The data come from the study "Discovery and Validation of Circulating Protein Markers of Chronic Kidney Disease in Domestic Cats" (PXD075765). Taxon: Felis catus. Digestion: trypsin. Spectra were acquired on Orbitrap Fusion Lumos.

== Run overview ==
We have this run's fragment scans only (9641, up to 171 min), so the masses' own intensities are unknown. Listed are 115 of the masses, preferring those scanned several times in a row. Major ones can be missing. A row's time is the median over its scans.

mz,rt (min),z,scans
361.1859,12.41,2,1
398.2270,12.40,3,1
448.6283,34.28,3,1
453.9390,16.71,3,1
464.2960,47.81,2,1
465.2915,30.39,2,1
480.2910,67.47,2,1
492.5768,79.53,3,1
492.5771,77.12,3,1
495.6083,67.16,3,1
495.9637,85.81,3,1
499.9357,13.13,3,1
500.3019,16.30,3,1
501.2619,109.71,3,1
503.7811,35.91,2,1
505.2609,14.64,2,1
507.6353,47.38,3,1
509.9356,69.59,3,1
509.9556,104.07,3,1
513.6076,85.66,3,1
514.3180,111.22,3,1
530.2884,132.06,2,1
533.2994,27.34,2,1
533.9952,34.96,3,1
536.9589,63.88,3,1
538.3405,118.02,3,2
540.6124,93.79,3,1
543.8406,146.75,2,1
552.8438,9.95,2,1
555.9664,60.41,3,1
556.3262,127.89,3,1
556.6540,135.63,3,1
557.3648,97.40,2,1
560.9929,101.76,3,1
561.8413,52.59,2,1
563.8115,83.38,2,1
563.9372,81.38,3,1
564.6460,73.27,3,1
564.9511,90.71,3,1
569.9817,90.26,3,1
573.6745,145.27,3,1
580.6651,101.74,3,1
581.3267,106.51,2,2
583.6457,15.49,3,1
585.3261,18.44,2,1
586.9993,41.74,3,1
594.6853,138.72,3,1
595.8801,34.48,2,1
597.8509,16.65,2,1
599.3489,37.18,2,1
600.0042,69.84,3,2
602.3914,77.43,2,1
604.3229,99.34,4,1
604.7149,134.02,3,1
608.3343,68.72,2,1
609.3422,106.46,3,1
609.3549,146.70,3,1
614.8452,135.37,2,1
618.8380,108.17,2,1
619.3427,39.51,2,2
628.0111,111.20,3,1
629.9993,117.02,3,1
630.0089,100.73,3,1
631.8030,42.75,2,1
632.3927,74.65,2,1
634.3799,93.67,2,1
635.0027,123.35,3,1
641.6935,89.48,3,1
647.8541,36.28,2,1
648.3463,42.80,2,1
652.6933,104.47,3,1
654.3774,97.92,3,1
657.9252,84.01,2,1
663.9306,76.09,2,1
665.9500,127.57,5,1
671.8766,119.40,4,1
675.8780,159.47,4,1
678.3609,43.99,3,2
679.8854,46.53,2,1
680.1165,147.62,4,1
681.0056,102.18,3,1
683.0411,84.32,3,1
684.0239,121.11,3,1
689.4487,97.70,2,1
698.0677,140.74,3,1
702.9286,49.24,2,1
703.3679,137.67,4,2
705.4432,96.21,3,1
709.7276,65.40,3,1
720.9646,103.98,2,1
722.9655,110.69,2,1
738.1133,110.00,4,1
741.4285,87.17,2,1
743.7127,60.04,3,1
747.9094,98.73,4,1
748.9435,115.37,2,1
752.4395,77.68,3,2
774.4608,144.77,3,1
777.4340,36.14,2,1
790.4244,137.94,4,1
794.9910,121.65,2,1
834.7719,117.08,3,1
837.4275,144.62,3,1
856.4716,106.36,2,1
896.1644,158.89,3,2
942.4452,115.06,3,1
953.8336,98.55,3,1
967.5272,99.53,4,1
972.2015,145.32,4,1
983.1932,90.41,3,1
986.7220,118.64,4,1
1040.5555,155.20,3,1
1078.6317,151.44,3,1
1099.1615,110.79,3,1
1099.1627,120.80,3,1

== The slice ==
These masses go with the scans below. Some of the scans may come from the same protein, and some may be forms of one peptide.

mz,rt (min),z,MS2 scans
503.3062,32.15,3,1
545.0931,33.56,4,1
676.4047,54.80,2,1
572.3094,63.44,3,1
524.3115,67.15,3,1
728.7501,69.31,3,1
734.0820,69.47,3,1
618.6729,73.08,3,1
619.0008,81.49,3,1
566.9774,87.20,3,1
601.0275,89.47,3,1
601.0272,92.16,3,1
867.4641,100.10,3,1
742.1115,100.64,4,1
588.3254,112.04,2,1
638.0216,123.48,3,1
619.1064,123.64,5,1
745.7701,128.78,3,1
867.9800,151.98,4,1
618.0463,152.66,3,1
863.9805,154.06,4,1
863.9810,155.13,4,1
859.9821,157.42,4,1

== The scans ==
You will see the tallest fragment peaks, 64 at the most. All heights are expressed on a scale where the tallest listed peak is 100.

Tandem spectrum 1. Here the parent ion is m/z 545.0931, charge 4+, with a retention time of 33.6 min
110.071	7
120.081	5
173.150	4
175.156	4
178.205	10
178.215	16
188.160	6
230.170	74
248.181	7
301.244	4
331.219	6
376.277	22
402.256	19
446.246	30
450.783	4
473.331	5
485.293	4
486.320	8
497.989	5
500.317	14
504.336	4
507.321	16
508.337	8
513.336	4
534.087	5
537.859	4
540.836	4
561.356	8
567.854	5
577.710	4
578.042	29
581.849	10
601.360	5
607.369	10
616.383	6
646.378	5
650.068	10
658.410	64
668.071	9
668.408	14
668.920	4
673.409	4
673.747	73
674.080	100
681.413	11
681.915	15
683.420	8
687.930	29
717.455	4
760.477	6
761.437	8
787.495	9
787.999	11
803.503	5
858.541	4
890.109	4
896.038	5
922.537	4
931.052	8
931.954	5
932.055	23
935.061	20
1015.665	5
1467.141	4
Assignment: [+229.1629]-TDK[+229.1629]PVYK[+229.1629]PGQK[+229.1629]
Posterior probability: 99%
Interpreted peaks:
whole tag	230.170
b1	331.219
y1	376.277
b3^2	402.256
b2	446.246
b4^2	450.783
b5^2	500.317
y2	504.336
b7^3	507.321
y5^2	508.337
parent-17^4	540.836
y3	561.356
y9^3	578.042
b6^2	581.849
b10^3	601.360
y10^3	616.383
y4	658.410
y8^2	687.930
K[+229.1629]PVY internal	717.455
b7^2	760.477
b3	803.503
y5	1015.665

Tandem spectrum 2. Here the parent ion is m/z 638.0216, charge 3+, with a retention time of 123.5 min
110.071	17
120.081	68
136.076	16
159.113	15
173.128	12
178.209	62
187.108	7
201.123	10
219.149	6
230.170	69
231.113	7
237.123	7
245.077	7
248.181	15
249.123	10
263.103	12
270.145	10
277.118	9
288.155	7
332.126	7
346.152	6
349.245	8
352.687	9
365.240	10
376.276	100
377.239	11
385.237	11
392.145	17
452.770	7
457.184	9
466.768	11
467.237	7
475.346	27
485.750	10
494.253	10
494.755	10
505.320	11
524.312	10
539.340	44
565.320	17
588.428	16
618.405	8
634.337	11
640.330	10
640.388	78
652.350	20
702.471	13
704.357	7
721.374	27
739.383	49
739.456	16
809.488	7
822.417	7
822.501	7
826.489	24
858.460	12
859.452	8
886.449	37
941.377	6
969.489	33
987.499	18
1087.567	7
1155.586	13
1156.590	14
Assignment: [+229.1629]-FTSSSFTVSVTYK[+229.1629]
Posterior probability: 99%
Interpreted peaks:
imm F	120.081
imm Y	136.076
VS-28 internal	159.113
TV-28 internal	173.128
VS internal	187.108
TV internal	201.123
whole tag	230.170
FT-18 internal	231.113
FT internal	249.123
TVS-18 internal	270.145
TVS internal	288.155
a1	349.245
y1	376.276
b1	377.239
y2	539.340
b3	565.320
b4-18	634.337
y3	640.388
b4	652.350
b5-18	721.374
b5	739.383
y4	739.456
y5	826.489
a6	858.460
b6	886.449
b7-18	969.489
b7	987.499
b9-18	1155.586
b9-18 13C	1156.590

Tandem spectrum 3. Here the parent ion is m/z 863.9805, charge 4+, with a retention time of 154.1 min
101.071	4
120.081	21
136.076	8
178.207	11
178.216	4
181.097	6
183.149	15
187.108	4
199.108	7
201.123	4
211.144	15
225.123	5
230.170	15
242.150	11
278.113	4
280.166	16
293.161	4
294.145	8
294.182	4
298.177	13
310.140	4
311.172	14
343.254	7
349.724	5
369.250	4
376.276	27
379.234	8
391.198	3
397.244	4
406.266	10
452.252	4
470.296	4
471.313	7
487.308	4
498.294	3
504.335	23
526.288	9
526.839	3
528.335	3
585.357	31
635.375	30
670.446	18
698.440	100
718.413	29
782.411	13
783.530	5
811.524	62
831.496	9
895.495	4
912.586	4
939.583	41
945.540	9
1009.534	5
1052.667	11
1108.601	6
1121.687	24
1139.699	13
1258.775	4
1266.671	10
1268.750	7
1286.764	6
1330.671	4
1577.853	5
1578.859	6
Assignment: [+229.1629]-LQGGLIQLSFPLSVEPTLGTYNIM[+15.9949]MQK[+229.1629]
Posterior probability: 98%
Interpreted peaks:
imm Q	101.071
imm F	120.081
imm Y	136.076
PT-18 internal	181.097
PL-28 internal	183.149
SV internal	187.108
PT internal	199.108
LS internal	201.123
PL internal	211.144
whole tag	230.170
IQ internal	242.150
YN internal	278.113
PLS-18 internal	280.166
PLS internal	298.177
b1	343.254
y1	376.276
YNI internal	391.198
PLSV internal	397.244
b2	471.313
y2-17	487.308
y2	504.335
PLSVE internal	526.288
b3	528.335
b4	585.357
y3	635.375
a5	670.446
b5	698.440
y4-64	718.413
y4	782.411
a6	783.530
b6	811.524
y5-64	831.496
y5	895.495
b7	939.583
y6-64	945.540
y6	1009.534
b8	1052.667
y7-64	1108.601
b9-18	1121.687
b9	1139.699
a10	1258.775
y9-64	1266.671
b10-18	1268.750
b10	1286.764
y9	1330.671
y12-64	1577.853
y12-64 13C	1578.859

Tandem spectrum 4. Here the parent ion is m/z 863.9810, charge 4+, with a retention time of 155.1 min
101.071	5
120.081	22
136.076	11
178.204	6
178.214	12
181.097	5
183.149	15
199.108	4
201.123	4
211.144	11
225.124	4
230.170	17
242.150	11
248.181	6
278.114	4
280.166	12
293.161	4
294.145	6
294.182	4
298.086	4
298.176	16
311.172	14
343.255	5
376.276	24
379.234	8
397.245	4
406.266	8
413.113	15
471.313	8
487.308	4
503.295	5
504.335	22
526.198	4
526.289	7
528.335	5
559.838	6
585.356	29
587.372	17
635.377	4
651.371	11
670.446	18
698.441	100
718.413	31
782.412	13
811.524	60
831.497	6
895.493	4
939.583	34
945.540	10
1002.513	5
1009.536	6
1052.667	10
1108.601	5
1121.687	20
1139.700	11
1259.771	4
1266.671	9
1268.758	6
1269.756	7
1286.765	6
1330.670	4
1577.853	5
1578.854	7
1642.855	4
Same precursor as scan 3. A modification may sit on another residue here, which would move the fragments between the two sites. Recurring here: that scan's b9, b10, y1, y2, y4, y5, y6 and y9.
Assignment: [+229.1629]-LQGGLIQLSFPLSVEPTLGTYNIMM[+15.9949]QK[+229.1629]
Posterior probability: 75%
Not ruled out: [+229.1629]-LQGGLIQLSFPLSVEPTLGTYNIM[+15.9949]MQK[+229.1629], 25%
The peaks do not settle the modification site.
Interpreted peaks (first sequence):
imm Q	101.071
imm F	120.081
imm Y	136.076
PT-18 internal	181.097
PL-28 internal	183.149
PT internal	199.108
LS internal	201.123
PL internal	211.144
whole tag	230.170
IQ internal	242.150
YN internal	278.114
PLS-18 internal	280.166
PLS internal	298.176
b1	343.255
y1	376.276
PLSV internal	397.245
b2	471.313
y2-17	487.308
y2	504.335
PLSVE internal	526.289
b3	528.335
b4	585.356
y3-64	587.372
y3	651.371
a5	670.446
b5	698.441
y4-64	718.413
y4	782.412
b6	811.524
y5-64	831.497
y5	895.493
b7	939.583
y6-64	945.540
y6	1009.536
b8	1052.667
y7-64	1108.601
b9-18	1121.687
b9	1139.700
y9-64	1266.671
b10-18	1268.758
b10-18 13C	1269.756
b10	1286.765
y9	1330.670
y12-64	1577.853
y12-64 13C	1578.854

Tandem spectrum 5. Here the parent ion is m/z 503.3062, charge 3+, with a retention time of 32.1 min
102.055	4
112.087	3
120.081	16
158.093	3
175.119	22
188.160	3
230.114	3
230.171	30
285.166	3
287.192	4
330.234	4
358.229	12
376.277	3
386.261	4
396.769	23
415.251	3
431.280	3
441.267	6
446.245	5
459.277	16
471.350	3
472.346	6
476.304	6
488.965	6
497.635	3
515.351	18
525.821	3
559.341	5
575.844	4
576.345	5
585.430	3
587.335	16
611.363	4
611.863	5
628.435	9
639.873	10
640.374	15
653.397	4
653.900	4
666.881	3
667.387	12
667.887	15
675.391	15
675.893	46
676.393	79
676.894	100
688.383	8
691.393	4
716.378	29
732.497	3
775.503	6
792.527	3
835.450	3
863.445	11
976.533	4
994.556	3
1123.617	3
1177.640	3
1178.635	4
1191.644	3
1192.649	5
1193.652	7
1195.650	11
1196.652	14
Assignment: [+229.1629]-GATQEFIK[+229.1629]R
Posterior probability: 99%
Interpreted peaks:
imm E	102.055
imm R-17	112.087
imm F	120.081
y1-17	158.093
y1	175.119
whole tag	230.171
b1	287.192
a2	330.234
b2	358.229
y4^2	396.769
a3	431.280
b3-18	441.267
b3	459.277
parent-17^3	497.635
y2-17	515.351
a4	559.341
y7^2	575.844
y7^2 13C	576.345
b4	587.335
y8^2	611.363
y8^2 13C	611.863
y3-17	628.435
a5	688.383
b5	716.378
y4-17	775.503
y4	792.527
a6	835.450
b6	863.445
b7	976.533

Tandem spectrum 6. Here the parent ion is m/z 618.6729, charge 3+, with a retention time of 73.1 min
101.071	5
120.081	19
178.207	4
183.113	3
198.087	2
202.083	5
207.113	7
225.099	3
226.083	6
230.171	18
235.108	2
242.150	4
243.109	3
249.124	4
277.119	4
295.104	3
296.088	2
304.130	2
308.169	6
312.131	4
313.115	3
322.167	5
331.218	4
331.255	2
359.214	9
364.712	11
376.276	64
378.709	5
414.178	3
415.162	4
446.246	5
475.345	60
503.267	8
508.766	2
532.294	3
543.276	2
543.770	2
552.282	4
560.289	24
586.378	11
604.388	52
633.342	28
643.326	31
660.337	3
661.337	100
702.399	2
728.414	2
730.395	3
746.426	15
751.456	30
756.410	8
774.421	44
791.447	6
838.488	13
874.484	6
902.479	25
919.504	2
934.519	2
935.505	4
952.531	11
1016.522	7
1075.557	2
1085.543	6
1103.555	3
Assignment: [+229.1629]-ESGGTLQNSFEVK[+229.1629]
Posterior probability: 99%
Interpreted peaks:
imm Q	101.071
imm F	120.081
NS internal	202.083
SF-28 internal	207.113
whole tag	230.171
SF internal	235.108
LQ internal	242.150
QN internal	243.109
FE-28 internal	249.124
FE internal	277.119
a1	331.218
b1	359.214
y1	376.276
b2	446.246
y2	475.345
b3	503.267
a4	532.294
b4	560.289
y3-18	586.378
y3	604.388
a5	633.342
b5-18	643.326
b5	661.337
a6	746.426
y4	751.456
b6-18	756.410
b6	774.421
y5	838.488
a7	874.484
b7	902.479
y6-18	934.519
y6-17	935.505
y6	952.531
b8	1016.522
a9	1075.557
b9-18	1085.543
b9	1103.555

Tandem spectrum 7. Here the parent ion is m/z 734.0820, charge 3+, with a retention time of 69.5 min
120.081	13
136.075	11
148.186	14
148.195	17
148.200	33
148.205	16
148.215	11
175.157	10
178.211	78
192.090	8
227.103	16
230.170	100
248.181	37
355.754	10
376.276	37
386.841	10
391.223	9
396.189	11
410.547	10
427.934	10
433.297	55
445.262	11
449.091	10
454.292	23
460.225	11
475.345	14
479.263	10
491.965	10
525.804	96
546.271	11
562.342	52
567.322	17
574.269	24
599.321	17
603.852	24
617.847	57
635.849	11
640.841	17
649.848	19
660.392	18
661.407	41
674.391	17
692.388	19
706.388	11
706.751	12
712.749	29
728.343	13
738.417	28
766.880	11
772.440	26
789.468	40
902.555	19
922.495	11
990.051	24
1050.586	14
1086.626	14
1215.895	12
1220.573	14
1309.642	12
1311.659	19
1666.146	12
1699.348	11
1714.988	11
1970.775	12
Assignment: [+229.1629]-QK[+229.1629]GYDM[+15.9949]TIQVEGK[+229.1629]
Posterior probability: 99%
Interpreted peaks:
imm Y	136.075
whole tag	230.170
y1	376.276
y2	433.297
b5^2	525.804
y3	562.342
b6^2	599.321
b7-18^2	640.841
b7^2	649.848
y4	661.407
b8^2	706.388
parent-64^3	712.749
y5-17	772.440
y5	789.468
y6	902.555

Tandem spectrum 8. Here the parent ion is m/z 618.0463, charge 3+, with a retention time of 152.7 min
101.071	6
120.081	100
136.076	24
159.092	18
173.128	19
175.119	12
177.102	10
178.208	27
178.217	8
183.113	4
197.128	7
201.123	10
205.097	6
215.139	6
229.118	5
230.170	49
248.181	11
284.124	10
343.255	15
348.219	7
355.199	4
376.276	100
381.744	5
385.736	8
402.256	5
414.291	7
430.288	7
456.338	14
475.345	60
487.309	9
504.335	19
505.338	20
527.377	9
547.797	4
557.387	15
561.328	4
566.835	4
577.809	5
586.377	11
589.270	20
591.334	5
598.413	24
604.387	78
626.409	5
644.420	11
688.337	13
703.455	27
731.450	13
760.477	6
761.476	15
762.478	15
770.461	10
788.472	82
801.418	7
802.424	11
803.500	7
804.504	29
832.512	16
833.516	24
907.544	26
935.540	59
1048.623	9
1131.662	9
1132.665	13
Assignment: [+229.1629]-LLTSSGFITVEVK[+229.1629]
Posterior probability: 99%
Interpreted peaks:
imm F	120.081
TV-28 internal	173.128
GF-28 internal	177.102
TV-18 internal	183.113
LT-18 internal	197.128
TV internal	201.123
GF internal	205.097
LT internal	215.139
VE internal	229.118
whole tag	230.170
b1	343.255
y1	376.276
b2	456.338
y2	475.345
b3	557.387
y3-18	586.377
y3	604.387
b4-18	626.409
b4	644.420
y4	703.455
b5	731.450
a6	760.477
b6-18	770.461
b6	788.472
y5	804.504
a7	907.544
b7	935.540
b8	1048.623
b9-18	1131.662

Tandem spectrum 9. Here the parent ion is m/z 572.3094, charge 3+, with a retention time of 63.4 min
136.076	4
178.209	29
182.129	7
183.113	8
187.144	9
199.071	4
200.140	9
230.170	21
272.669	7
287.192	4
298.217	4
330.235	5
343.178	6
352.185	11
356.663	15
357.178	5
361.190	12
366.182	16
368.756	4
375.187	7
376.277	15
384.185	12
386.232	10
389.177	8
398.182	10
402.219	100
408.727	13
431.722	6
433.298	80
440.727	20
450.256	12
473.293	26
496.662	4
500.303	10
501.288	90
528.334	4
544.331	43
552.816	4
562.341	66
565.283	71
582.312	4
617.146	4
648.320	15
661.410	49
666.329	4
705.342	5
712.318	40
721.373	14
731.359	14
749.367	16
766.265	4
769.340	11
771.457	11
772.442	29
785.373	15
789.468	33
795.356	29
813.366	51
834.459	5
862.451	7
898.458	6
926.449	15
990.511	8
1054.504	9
Compared with scan 7, this peptide measures about 485.32 Da lighter. Shared peaks include that scan's y1, y2, y3, y4 and y5.
Assignment: [+229.1629]-GYDM[+15.9949]TIQVEGK[+229.1629]
Posterior probability: 99%
Interpreted peaks:
imm Y	136.076
whole tag	230.170
y3-18^2	272.669
b1	287.192
QVE internal	357.178
y1	376.277
y5-18^2	386.232
y2	433.298
b2	450.256
y3-18	544.331
y3	562.341
b3	565.283
b4-64	648.320
y4	661.410
b4	712.318
b5-64	749.367
y5-18	771.457
y5-17	772.442
a5	785.373
y5	789.468
b5-18	795.356
b5	813.366
b6-64	862.451
a6	898.458
b6	926.449
b7-64	990.511
b7	1054.504

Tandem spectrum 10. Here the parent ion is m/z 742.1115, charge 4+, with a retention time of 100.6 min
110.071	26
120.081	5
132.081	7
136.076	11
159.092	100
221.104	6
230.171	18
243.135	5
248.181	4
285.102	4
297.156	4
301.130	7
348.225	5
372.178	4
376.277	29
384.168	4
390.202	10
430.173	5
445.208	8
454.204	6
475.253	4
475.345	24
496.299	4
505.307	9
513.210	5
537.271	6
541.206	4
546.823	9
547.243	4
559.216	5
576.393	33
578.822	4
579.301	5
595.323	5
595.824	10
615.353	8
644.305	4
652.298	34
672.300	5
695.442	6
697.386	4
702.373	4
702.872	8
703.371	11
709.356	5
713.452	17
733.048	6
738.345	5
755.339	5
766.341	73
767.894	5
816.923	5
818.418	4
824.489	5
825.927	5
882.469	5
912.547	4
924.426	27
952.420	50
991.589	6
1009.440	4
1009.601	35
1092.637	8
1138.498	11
Assignment: [+229.1629]-C[+57.0215]FDNWWLEEYHM[+15.9949]PAQHTVK[+229.1629]
Posterior probability: 99%
Interpreted peaks:
imm H	110.071
imm F	120.081
imm Y	136.076
imm W	159.092
whole tag	230.171
LE internal	243.135
HM[+15.9949] internal	285.102
PAQ internal	297.156
NW internal	301.130
y4-18^2	348.225
LEE internal	372.178
y1	376.277
b1	390.202
EYH internal	430.173
y2	475.345
y7-18^2	496.299
y7^2	505.307
b2	537.271
y8-64^2	546.823
EEYH internal	559.216
y3	576.393
y8^2	578.822
b3	652.298
y4-18	695.442
y4	713.452
a4	738.345
b4	766.341
y5-17	824.489
y6	912.547
a5	924.426
b5	952.420
y7-18	991.589
y7	1009.601
y8-64	1092.637
b6	1138.498

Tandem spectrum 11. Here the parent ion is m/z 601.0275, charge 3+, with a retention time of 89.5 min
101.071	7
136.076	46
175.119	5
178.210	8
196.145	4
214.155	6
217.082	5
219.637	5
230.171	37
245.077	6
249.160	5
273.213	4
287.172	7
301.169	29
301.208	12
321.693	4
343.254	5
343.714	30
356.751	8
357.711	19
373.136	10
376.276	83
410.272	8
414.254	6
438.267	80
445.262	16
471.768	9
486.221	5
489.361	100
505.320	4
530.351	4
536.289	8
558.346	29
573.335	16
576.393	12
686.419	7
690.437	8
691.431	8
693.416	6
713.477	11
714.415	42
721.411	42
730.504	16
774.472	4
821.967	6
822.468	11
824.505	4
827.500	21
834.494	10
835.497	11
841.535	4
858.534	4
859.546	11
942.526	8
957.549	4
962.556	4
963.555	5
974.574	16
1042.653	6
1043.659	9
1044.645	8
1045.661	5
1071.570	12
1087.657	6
Assignment: [+229.1629]-AHYILN[+0.9840]EQILK[+229.1629]
Posterior probability: 99%
Interpreted peaks:
imm Q	101.071
imm Y	136.076
N[+0.9840]E-28 internal	217.082
b2^2	219.637
whole tag	230.171
N[+0.9840]E internal	245.077
a1	273.213
b3^2	301.169
b1	301.208
b4^2	357.711
N[+0.9840]EQ internal	373.136
y1	376.276
a2	410.272
b5^2	414.254
b2	438.267
b6^2	471.768
LN[+0.9840]EQ internal	486.221
y2	489.361
b7^2	536.289
a3	573.335
a4	686.419
y4-17	713.477
b4	714.415
y4	730.504
b5	827.500
y5-18	841.535
y5	859.546
b6	942.526
y6-17	957.549
y6	974.574
b7	1071.570
y7	1087.657

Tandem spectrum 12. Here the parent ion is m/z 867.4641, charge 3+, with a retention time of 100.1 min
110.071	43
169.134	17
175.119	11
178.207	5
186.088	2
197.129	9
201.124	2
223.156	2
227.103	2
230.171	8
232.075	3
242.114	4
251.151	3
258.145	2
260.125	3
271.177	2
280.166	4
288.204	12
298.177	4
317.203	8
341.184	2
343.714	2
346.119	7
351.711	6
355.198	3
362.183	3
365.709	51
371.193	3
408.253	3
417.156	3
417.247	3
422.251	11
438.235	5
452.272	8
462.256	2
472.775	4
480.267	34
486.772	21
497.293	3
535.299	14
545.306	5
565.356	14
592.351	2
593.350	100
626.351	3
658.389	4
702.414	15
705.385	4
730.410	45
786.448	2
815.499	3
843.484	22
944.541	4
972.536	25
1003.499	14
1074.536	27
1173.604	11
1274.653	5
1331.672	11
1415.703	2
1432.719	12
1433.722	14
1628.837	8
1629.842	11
Assignment: [+229.1629]-SYLHLEPVTGTVAC[+57.0215]GQIQEIR
Posterior probability: 99%
Interpreted peaks:
imm H	110.071
PV-28 internal	169.134
y1	175.119
GQ internal	186.088
PV internal	197.129
VT internal	201.124
LH-28 internal	223.156
EP internal	227.103
whole tag	230.171
AC[+57.0215] internal	232.075
TGT-18 internal	242.114
LH internal	251.151
VTG internal	258.145
TGT internal	260.125
y2-17	271.177
PVT-18 internal	280.166
y2	288.204
PVT internal	298.177
b1	317.203
C[+57.0215]GQ internal	346.119
PVTG internal	355.198
b4^2	365.709
IQE internal	371.193
AC[+57.0215]GQ internal	417.156
y3	417.247
b5^2	422.251
a2	452.272
b2-18	462.256
b2	480.267
b6^2	486.772
b7^2	535.299
y4	545.306
a3	565.356
b3	593.350
b9-18^2	626.351
y5	658.389
a4	702.414
b11-18^2	705.385
b4	730.410
y6	786.448
a6	944.541
b6	972.536
y8	1003.499
y9	1074.536
y10	1173.604
y11	1274.653
y12	1331.672
y13-17	1415.703
y13	1432.719
y13 13C	1433.722
y15	1628.837
y15 13C	1629.842

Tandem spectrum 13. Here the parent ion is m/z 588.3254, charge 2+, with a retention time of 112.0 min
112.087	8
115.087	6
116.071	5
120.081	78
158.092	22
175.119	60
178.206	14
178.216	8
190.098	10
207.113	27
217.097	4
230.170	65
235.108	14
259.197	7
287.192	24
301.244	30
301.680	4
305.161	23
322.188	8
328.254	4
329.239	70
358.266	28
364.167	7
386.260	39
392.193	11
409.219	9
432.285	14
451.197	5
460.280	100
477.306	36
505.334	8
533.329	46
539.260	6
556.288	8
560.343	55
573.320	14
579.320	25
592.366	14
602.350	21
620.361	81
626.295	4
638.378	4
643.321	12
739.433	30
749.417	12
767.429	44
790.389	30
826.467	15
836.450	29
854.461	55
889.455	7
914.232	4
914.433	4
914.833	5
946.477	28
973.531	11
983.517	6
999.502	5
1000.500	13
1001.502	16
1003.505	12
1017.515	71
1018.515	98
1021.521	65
Assignment: [+229.1629]-GVFSFSFR
Posterior probability: 99%
Interpreted peaks:
imm R-17	112.087
imm F	120.081
y1-17	158.092
y1	175.119
FS-28 internal	207.113
FS-18 internal	217.097
whole tag	230.170
FS internal	235.108
a1	259.197
b1	287.192
y2-17	305.161
y2	322.188
a2	358.266
b2	386.260
y3-17	392.193
y3	409.219
a3	505.334
b3	533.329
y4-17	539.260
y4	556.288
parent-18^2	579.320
a4	592.366
b4-18	602.350
b4	620.361
y5-17	626.295
y5	643.321
a5	739.433
b5-18	749.417
b5	767.429
y6	790.389
a6	826.467
b6-18	836.450
b6	854.461
y7	889.455
b7-18	983.517

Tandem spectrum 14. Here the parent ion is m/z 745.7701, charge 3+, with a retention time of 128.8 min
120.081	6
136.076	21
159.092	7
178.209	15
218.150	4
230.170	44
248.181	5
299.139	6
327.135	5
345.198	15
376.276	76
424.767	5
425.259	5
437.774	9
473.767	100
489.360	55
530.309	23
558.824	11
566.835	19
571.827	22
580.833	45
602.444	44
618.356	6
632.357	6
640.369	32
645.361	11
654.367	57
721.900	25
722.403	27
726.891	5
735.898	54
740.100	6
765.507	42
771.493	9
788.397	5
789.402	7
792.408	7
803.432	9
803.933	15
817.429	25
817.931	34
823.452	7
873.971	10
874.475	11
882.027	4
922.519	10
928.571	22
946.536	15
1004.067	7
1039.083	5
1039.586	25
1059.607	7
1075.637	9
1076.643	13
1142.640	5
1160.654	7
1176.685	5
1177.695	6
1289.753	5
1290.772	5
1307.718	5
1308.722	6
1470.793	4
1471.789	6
Assignment: [+229.1629]-DEK[+229.1629]DLTFYYLIK[+229.1629]
Posterior probability: 99%
Interpreted peaks:
imm F	120.081
imm Y	136.076
whole tag	230.170
YY-28 internal	299.139
YY internal	327.135
b1	345.198
y1	376.276
b4^2	473.767
y2	489.360
b5^2	530.309
b6-18^2	571.827
b6^2	580.833
y3	602.444
b7-18^2	645.361
b7^2	654.367
b8-18^2	726.891
b8^2	735.898
parent-17^3	740.100
y4	765.507
b9^2	817.429
b9^2 13C	817.931
b10^2	873.971
b10^2 13C	874.475
y5	928.571
b5	1059.607
y6	1075.637
b6-18	1142.640
b6	1160.654
y7	1176.685
y7 13C	1177.695
b7	1307.718
b7 13C	1308.722
b8	1470.793
b8 13C	1471.789

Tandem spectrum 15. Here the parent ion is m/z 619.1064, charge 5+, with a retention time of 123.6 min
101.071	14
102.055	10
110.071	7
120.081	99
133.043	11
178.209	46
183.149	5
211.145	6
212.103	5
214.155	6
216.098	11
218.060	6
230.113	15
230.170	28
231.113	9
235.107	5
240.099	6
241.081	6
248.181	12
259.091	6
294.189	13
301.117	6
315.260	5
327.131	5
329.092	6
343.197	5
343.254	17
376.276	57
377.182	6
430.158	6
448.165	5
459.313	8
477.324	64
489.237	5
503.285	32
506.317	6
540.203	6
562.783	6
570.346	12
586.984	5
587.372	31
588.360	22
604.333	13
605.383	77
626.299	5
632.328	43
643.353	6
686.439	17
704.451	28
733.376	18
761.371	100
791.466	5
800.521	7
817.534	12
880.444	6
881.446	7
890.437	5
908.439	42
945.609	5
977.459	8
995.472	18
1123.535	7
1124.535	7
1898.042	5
Assignment: [+229.1629]-IC[+57.0215]EEFSQQADDQGC[+57.0215]FTQLVQTK[+229.1629] as its M+1 isotope
Posterior probability: 99%
Interpreted peaks:
imm Q	101.071
imm E	102.055
imm F	120.081
imm C(cam)	133.043
TQ-18 internal	212.103
SQ internal	216.098
GC[+57.0215] internal	218.060
TQ internal	230.113
whole tag	230.170
FS internal	235.107
EE-18 internal	241.081
EE internal	259.091
y3-18^2	294.189
DQG internal	301.117
a1	315.260
TQL internal	343.197
b1	343.254
y1	376.276
FTQ internal	377.182
QADD internal	430.158
y2-18	459.313
y2	477.324
b2	503.285
y3-18	587.372
y3-17	588.360
a3	604.333
y3	605.383
b3	632.328
y4-18	686.439
y4	704.451
a4	733.376
b4	761.371
y5	817.534
a5	880.444
a5 13C	881.446
b5-18	890.437
b5	908.439
b6-18	977.459
b6	995.472
b7	1123.535
b7 13C	1124.535

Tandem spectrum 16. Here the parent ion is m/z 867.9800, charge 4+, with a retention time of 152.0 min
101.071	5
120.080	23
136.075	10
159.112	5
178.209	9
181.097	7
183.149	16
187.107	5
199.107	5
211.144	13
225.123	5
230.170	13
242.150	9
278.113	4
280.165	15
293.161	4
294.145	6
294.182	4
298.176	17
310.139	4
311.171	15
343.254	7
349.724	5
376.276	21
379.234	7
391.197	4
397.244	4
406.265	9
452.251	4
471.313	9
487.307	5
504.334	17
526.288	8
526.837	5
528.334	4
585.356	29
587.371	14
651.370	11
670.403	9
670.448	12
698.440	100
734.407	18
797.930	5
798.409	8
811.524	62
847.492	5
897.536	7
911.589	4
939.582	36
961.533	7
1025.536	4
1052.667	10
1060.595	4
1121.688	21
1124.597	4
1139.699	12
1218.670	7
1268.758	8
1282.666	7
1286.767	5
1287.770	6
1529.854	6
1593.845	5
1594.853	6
Compared with scan 3, this peptide measures about 16.00 Da heavier. The peaks in common include that scan's b5, b6, b7, b8, b9, b10, y1 and y2. Moved by the same mass: that scan's y3 to 651.370, y4 to 798.409, y6 to 1025.536.
Assignment: [+229.1629]-LQGGLIQLSFPLSVEPTLGTYNIM[+15.9949]M[+15.9949]QK[+229.1629]
Posterior probability: 99%
Interpreted peaks:
imm Q	101.071
imm F	120.080
imm Y	136.075
SV-28 internal	159.112
PT-18 internal	181.097
PL-28 internal	183.149
SV internal	187.107
PT internal	199.107
PL internal	211.144
whole tag	230.170
IQ internal	242.150
YN internal	278.113
PLS-18 internal	280.165
PLS internal	298.176
b1	343.254
y1	376.276
y4-17^2	391.197
PLSV internal	397.244
b2	471.313
y2-17	487.307
y2	504.334
PLSVE internal	526.288
b3	528.334
b4	585.356
y3-64	587.371
y3	651.370
a5	670.448
b5	698.440
y4-64	734.407
y4	798.409
b6	811.524
y5-64	847.492
a7	911.589
b7	939.582
y6-64	961.533
y6	1025.536
b8	1052.667
b9-18	1121.688
y7-64	1124.597
b9	1139.699
b10-18	1268.758
y9-64	1282.666
b10	1286.767
b10 13C	1287.770
y12-64	1593.845
y12-64 13C	1594.853

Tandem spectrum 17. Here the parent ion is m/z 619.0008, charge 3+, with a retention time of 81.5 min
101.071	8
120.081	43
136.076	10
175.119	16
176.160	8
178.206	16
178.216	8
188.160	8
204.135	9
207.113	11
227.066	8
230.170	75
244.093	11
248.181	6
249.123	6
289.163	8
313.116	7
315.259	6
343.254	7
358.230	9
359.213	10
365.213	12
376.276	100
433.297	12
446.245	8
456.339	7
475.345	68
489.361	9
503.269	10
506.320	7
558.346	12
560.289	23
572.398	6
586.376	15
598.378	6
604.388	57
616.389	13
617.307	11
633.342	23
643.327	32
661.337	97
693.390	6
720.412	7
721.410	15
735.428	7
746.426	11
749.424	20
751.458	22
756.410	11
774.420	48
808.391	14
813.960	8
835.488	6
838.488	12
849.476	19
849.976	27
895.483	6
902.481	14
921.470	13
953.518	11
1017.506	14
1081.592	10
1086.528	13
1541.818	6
Compared with scan 6, the neutral mass is about 0.98 Da heavier. Recurring here: that scan's b5, b6, b7, y1, y2, y3, y4 and y5. Moved by the same mass: scan 6's b8 to 1017.506, y6 to 953.518.
Assignment: [+229.1629]-ESGGTLQN[+0.9840]SFEVK[+229.1629]
Posterior probability: 99%
Interpreted peaks:
imm Q	101.071
imm F	120.081
whole tag	230.170
QN[+0.9840] internal	244.093
b1	359.213
y1	376.276
b2	446.245
y2	475.345
b3	503.269
b4	560.289
y3-18	586.376
y3	604.388
a5	633.342
b5-18	643.327
b5	661.337
a6	746.426
y4	751.458
b6-18	756.410
b6	774.420
y5	838.488
b7	902.481
y6	953.518
b8	1017.506
b9-18	1086.528

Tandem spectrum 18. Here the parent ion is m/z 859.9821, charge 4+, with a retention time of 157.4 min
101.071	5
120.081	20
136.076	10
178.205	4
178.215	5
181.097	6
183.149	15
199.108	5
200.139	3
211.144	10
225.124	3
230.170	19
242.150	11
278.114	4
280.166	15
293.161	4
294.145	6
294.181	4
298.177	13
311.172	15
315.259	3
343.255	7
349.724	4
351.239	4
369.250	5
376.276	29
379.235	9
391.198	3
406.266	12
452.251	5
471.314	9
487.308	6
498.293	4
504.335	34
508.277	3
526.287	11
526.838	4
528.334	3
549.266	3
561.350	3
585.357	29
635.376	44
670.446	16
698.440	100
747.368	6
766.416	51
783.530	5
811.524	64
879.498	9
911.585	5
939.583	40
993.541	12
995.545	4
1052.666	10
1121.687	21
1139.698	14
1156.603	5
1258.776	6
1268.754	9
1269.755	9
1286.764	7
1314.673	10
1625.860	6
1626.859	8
Relative to scan 3, the neutral mass is about 15.99 Da lighter. Recurring here: scan 3's b6, b7, b8, b9, b10, y1, y2 and y3. Moved by the same mass: that scan's y4 to 766.416, y5 to 879.498, y6 to 993.541, y9 to 1314.673.
Assignment: [+229.1629]-LQGGLIQLSFPLSVEPTLGTYNIMMQK[+229.1629]
Posterior probability: 99%
Interpreted peaks:
imm Q	101.071
imm F	120.081
imm Y	136.076
PT-18 internal	181.097
PL-28 internal	183.149
PT internal	199.108
PL internal	211.144
whole tag	230.170
IQ internal	242.150
YN internal	278.114
PLS-18 internal	280.166
PLS internal	298.177
a1	315.259
b1	343.255
y1	376.276
YNI internal	391.198
b2	471.314
y2-17	487.308
y2	504.335
PLSVE internal	526.287
b3	528.334
b4	585.357
y3	635.376
a5	670.446
b5	698.440
y4	766.416
a6	783.530
b6	811.524
y5	879.498
a7	911.585
b7	939.583
y6	993.541
b8	1052.666
b9-18	1121.687
b9	1139.698
y7	1156.603
a10	1258.776
b10-18	1268.754
b10-18 13C	1269.755
b10	1286.764
y9	1314.673
y12	1625.860
y12 13C	1626.859

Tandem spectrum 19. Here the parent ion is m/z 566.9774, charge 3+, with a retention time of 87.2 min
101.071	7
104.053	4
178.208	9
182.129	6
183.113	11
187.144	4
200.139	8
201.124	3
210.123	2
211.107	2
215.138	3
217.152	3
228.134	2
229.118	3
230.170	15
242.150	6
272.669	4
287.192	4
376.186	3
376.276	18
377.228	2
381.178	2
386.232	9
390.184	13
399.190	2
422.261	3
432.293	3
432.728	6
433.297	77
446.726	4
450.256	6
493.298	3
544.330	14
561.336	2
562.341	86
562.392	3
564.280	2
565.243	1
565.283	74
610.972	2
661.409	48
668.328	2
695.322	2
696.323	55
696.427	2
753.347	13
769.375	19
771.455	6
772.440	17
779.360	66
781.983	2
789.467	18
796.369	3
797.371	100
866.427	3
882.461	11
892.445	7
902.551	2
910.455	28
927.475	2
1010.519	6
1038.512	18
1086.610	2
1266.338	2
Compared with scan 9, this peptide measures about 16.00 Da lighter. Recurring here: that scan's b1, b2, b3, y1, y2, y3, y4 and y5. Shifted by that mass: that scan's b4 to 696.323, b5 to 797.371, b6 to 910.455, b7 to 1038.512.
Assignment: [+229.1629]-GYDMTIQVEGK[+229.1629]
Posterior probability: 99%
Interpreted peaks:
imm Q	101.071
imm M	104.053
TI-28 internal	187.144
QV-28 internal	200.139
VE-28 internal	201.124
VE-18 internal	211.107
TI internal	215.138
y2^2	217.152
QV internal	228.134
VE internal	229.118
whole tag	230.170
IQ internal	242.150
y3-18^2	272.669
b1	287.192
y1	376.276
y5-18^2	386.232
a2	422.261
y2	433.297
b2	450.256
y7-18^2	493.298
y3-18	544.330
y3	562.341
b3	565.283
y4	661.409
a4	668.328
b4	696.323
a5	769.375
y5-18	771.455
y5-17	772.440
b5-18	779.360
y5	789.467
b5	797.371
a6	882.461
b6-18	892.445
y6	902.551
b6	910.455
a7	1010.519
b7	1038.512

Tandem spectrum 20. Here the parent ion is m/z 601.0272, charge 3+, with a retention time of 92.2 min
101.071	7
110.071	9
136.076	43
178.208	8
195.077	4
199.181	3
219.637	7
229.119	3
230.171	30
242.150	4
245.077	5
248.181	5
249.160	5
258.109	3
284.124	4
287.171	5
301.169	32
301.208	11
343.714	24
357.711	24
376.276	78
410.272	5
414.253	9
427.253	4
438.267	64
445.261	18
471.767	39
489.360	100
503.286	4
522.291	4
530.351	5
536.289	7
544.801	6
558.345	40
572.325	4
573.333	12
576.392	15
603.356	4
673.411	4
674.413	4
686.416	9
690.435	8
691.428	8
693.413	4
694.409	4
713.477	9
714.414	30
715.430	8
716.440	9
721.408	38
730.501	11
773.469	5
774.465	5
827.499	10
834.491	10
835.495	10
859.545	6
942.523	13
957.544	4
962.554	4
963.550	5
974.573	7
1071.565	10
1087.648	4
Same precursor as scan 11, but 3 min later. The peaks in common include scan 11's b7, b7^2, y1, y2, y4, y5, y6 and y7.
Assignment: [+229.1629]-AHYILN[+0.9840]EQILK[+229.1629]
Posterior probability: 99%
Interpreted peaks:
imm Q	101.071
imm H	110.071
imm Y	136.076
b2^2	219.637
LN[+0.9840] internal	229.119
whole tag	230.171
QI internal	242.150
N[+0.9840]E internal	245.077
EQ internal	258.109
b3^2	301.169
b1	301.208
b4^2	357.711
y1	376.276
a2	410.272
b5^2	414.253
b2	438.267
b6^2	471.767
y2	489.360
b7^2	536.289
a3	573.333
a4	686.416
y4-17	713.477
b4	714.414
y4	730.501
b5	827.499
y5	859.545
b6	942.523
y6-17	957.544
y6	974.573
b7	1071.565
y7	1087.648

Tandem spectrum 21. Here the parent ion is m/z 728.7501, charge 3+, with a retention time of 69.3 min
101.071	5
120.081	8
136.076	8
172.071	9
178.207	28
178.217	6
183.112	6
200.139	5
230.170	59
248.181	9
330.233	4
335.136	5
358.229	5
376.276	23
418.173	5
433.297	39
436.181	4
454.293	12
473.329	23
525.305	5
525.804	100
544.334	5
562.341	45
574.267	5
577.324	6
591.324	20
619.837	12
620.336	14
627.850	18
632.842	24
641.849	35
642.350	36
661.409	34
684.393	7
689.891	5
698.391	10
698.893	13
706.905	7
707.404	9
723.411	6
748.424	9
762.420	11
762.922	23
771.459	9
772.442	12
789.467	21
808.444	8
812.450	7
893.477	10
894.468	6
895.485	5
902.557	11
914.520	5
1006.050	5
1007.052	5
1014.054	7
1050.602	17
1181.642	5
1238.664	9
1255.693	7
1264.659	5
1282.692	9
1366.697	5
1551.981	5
Compared with scan 7, the neutral mass is about 16.00 Da lighter. The peaks in common include that scan's b5^2, y1, y2, y3, y4, y5 and y6. Shifted by that mass, divided by the ion's charge: scan 7's b6^2 to 591.324, b7^2 to 641.849, b8^2 to 698.391.
Assignment: [+229.1629]-QK[+229.1629]GYDMTIQVEGK[+229.1629]
Posterior probability: 99%
Interpreted peaks:
imm Q	101.071
imm Y	136.076
whole tag	230.170
a1	330.233
b1	358.229
y1	376.276
y2	433.297
b5^2	525.804
y3-18	544.334
y3	562.341
b6^2	591.324
b7-18^2	632.842
b7^2	641.849
b7^2 13C	642.350
y4	661.409
b8^2	698.391
b8^2 13C	698.893
b9^2	762.420
y5-18	771.459
y5-17	772.442
y5	789.467
y6	902.557
b5	1050.602
b6	1181.642
b7	1282.692

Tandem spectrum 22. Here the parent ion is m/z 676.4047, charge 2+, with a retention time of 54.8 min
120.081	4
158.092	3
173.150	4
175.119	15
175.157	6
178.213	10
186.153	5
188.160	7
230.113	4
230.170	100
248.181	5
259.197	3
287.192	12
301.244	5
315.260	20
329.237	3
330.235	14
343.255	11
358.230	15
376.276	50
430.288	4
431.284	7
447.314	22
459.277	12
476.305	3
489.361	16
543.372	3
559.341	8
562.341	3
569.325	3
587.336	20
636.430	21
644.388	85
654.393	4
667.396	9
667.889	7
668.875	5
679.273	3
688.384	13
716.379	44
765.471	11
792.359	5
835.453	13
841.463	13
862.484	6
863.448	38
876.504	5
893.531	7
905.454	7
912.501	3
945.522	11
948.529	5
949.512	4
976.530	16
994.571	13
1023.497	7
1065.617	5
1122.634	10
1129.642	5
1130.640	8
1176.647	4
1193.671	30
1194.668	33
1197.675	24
Compared with scan 5, this peptide measures about 156.10 Da lighter. Recurring here: that scan's b1, b2, b3, b4, b5, b6 and b7. Shifted by that mass: that scan's y4 to 636.430 (y3 here).
Assignment: [+229.1629]-GATQEFIK[+229.1629]
Posterior probability: 99%
Interpreted peaks:
imm F	120.081
whole tag	230.170
a1	259.197
b1	287.192
a2	330.235
b2	358.230
y1	376.276
a3	431.284
b3	459.277
y2	489.361
a4	559.341
b4-18	569.325
b4	587.336
y3	636.430
parent-18^2	667.396
parent-17^2	667.889
a5	688.384
b5	716.379
y4	765.471
a6	835.453
b6	863.448
y5-17	876.504
y5	893.531
b7	976.530
y6	994.571
y7	1065.617

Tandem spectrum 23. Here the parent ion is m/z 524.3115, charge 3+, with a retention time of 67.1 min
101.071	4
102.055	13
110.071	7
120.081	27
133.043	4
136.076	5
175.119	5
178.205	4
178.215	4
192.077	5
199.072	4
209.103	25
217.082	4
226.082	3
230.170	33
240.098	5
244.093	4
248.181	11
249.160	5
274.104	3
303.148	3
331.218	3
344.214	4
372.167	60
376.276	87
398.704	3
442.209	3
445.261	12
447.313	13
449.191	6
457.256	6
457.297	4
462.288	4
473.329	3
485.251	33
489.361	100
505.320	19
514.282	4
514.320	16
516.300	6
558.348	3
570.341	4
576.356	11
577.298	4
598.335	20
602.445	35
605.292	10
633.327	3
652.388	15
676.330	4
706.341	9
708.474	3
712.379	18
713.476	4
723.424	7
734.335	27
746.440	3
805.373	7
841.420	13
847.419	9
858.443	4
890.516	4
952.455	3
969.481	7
Compared with scan 20, this peptide measures about 230.15 Da lighter. Recurring here: that scan's y1 and y2. Shifted by that mass: that scan's b6 to 712.379, b7 to 841.420.
Assignment: AHYILNEQILK[+229.1629]
Posterior probability: 99%
Interpreted peaks:
imm Q	101.071
imm E	102.055
imm H	110.071
imm Y	136.076
b2	209.103
NE-18 internal	226.082
whole tag	230.170
NE internal	244.093
b3	372.167
y1	376.276
a4	457.256
b4	485.251
y2	489.361
a5	570.341
b5	598.335
y3	602.445
b6	712.379
y4-17	713.476
b7	841.420
b8-17	952.455
b8	969.481

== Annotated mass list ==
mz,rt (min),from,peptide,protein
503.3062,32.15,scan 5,[+229.1629]-GATQEFIK[+229.1629]R,PZP
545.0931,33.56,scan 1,[+229.1629]-TDK[+229.1629]PVYK[+229.1629]PGQK[+229.1629],PZP
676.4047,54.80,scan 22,[+229.1629]-GATQEFIK[+229.1629],PZP
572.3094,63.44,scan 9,[+229.1629]-GYDM[+15.9949]TIQVEGK[+229.1629],PZP
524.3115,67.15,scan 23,AHYILNEQILK[+229.1629],PZP
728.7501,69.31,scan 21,[+229.1629]-QK[+229.1629]GYDMTIQVEGK[+229.1629],PZP
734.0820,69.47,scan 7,[+229.1629]-QK[+229.1629]GYDM[+15.9949]TIQVEGK[+229.1629],PZP
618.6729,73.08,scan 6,[+229.1629]-ESGGTLQNSFEVK[+229.1629],PZP
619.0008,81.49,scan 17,[+229.1629]-ESGGTLQN[+0.9840]SFEVK[+229.1629],PZP
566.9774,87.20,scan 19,[+229.1629]-GYDMTIQVEGK[+229.1629],PZP
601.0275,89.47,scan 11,[+229.1629]-AHYILN[+0.9840]EQILK[+229.1629],PZP
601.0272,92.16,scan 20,[+229.1629]-AHYILN[+0.9840]EQILK[+229.1629],PZP
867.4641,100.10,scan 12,[+229.1629]-SYLHLEPVTGTVAC[+57.0215]GQIQEIR,PZP
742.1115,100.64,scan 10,[+229.1629]-C[+57.0215]FDNWWLEEYHM[+15.9949]PAQHTVK[+229.1629],PZP
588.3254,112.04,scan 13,[+229.1629]-GVFSFSFR,PZP
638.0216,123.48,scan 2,[+229.1629]-FTSSSFTVSVTYK[+229.1629],PZP
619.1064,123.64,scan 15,[+229.1629]-IC[+57.0215]EEFSQQADDQGC[+57.0215]FTQLVQTK[+229.1629] as its M+1 isotope,PZP
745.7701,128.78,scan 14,[+229.1629]-DEK[+229.1629]DLTFYYLIK[+229.1629],PZP
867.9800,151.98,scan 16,[+229.1629]-LQGGLIQLSFPLSVEPTLGTYNIM[+15.9949]M[+15.9949]QK[+229.1629],PZP
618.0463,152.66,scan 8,[+229.1629]-LLTSSGFITVEVK[+229.1629],PZP
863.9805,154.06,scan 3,[+229.1629]-LQGGLIQLSFPLSVEPTLGTYNIM[+15.9949]MQK[+229.1629],PZP
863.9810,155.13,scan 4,[+229.1629]-LQGGLIQLSFPLSVEPTLGTYNIMM[+15.9949]QK[+229.1629] (site uncertain),PZP
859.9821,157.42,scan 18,[+229.1629]-LQGGLIQLSFPLSVEPTLGTYNIMMQK[+229.1629],PZP

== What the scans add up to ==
- Scans 1, 2, 3, 4, 5, 6, 7, 8, 9, 10, 11, 12, 13, 14, 15, 16, 17, 18, 19, 20, 21, 22 and 23: 15 peptides of Pregnancy zone protein-like (PZP, A0ABI7YCX2). These scans cover residues 93-114, 130-140, 180-219, 284-305, 311-323, 412-424, 429-447, 455-498 and 520-527 of its 1485 residues.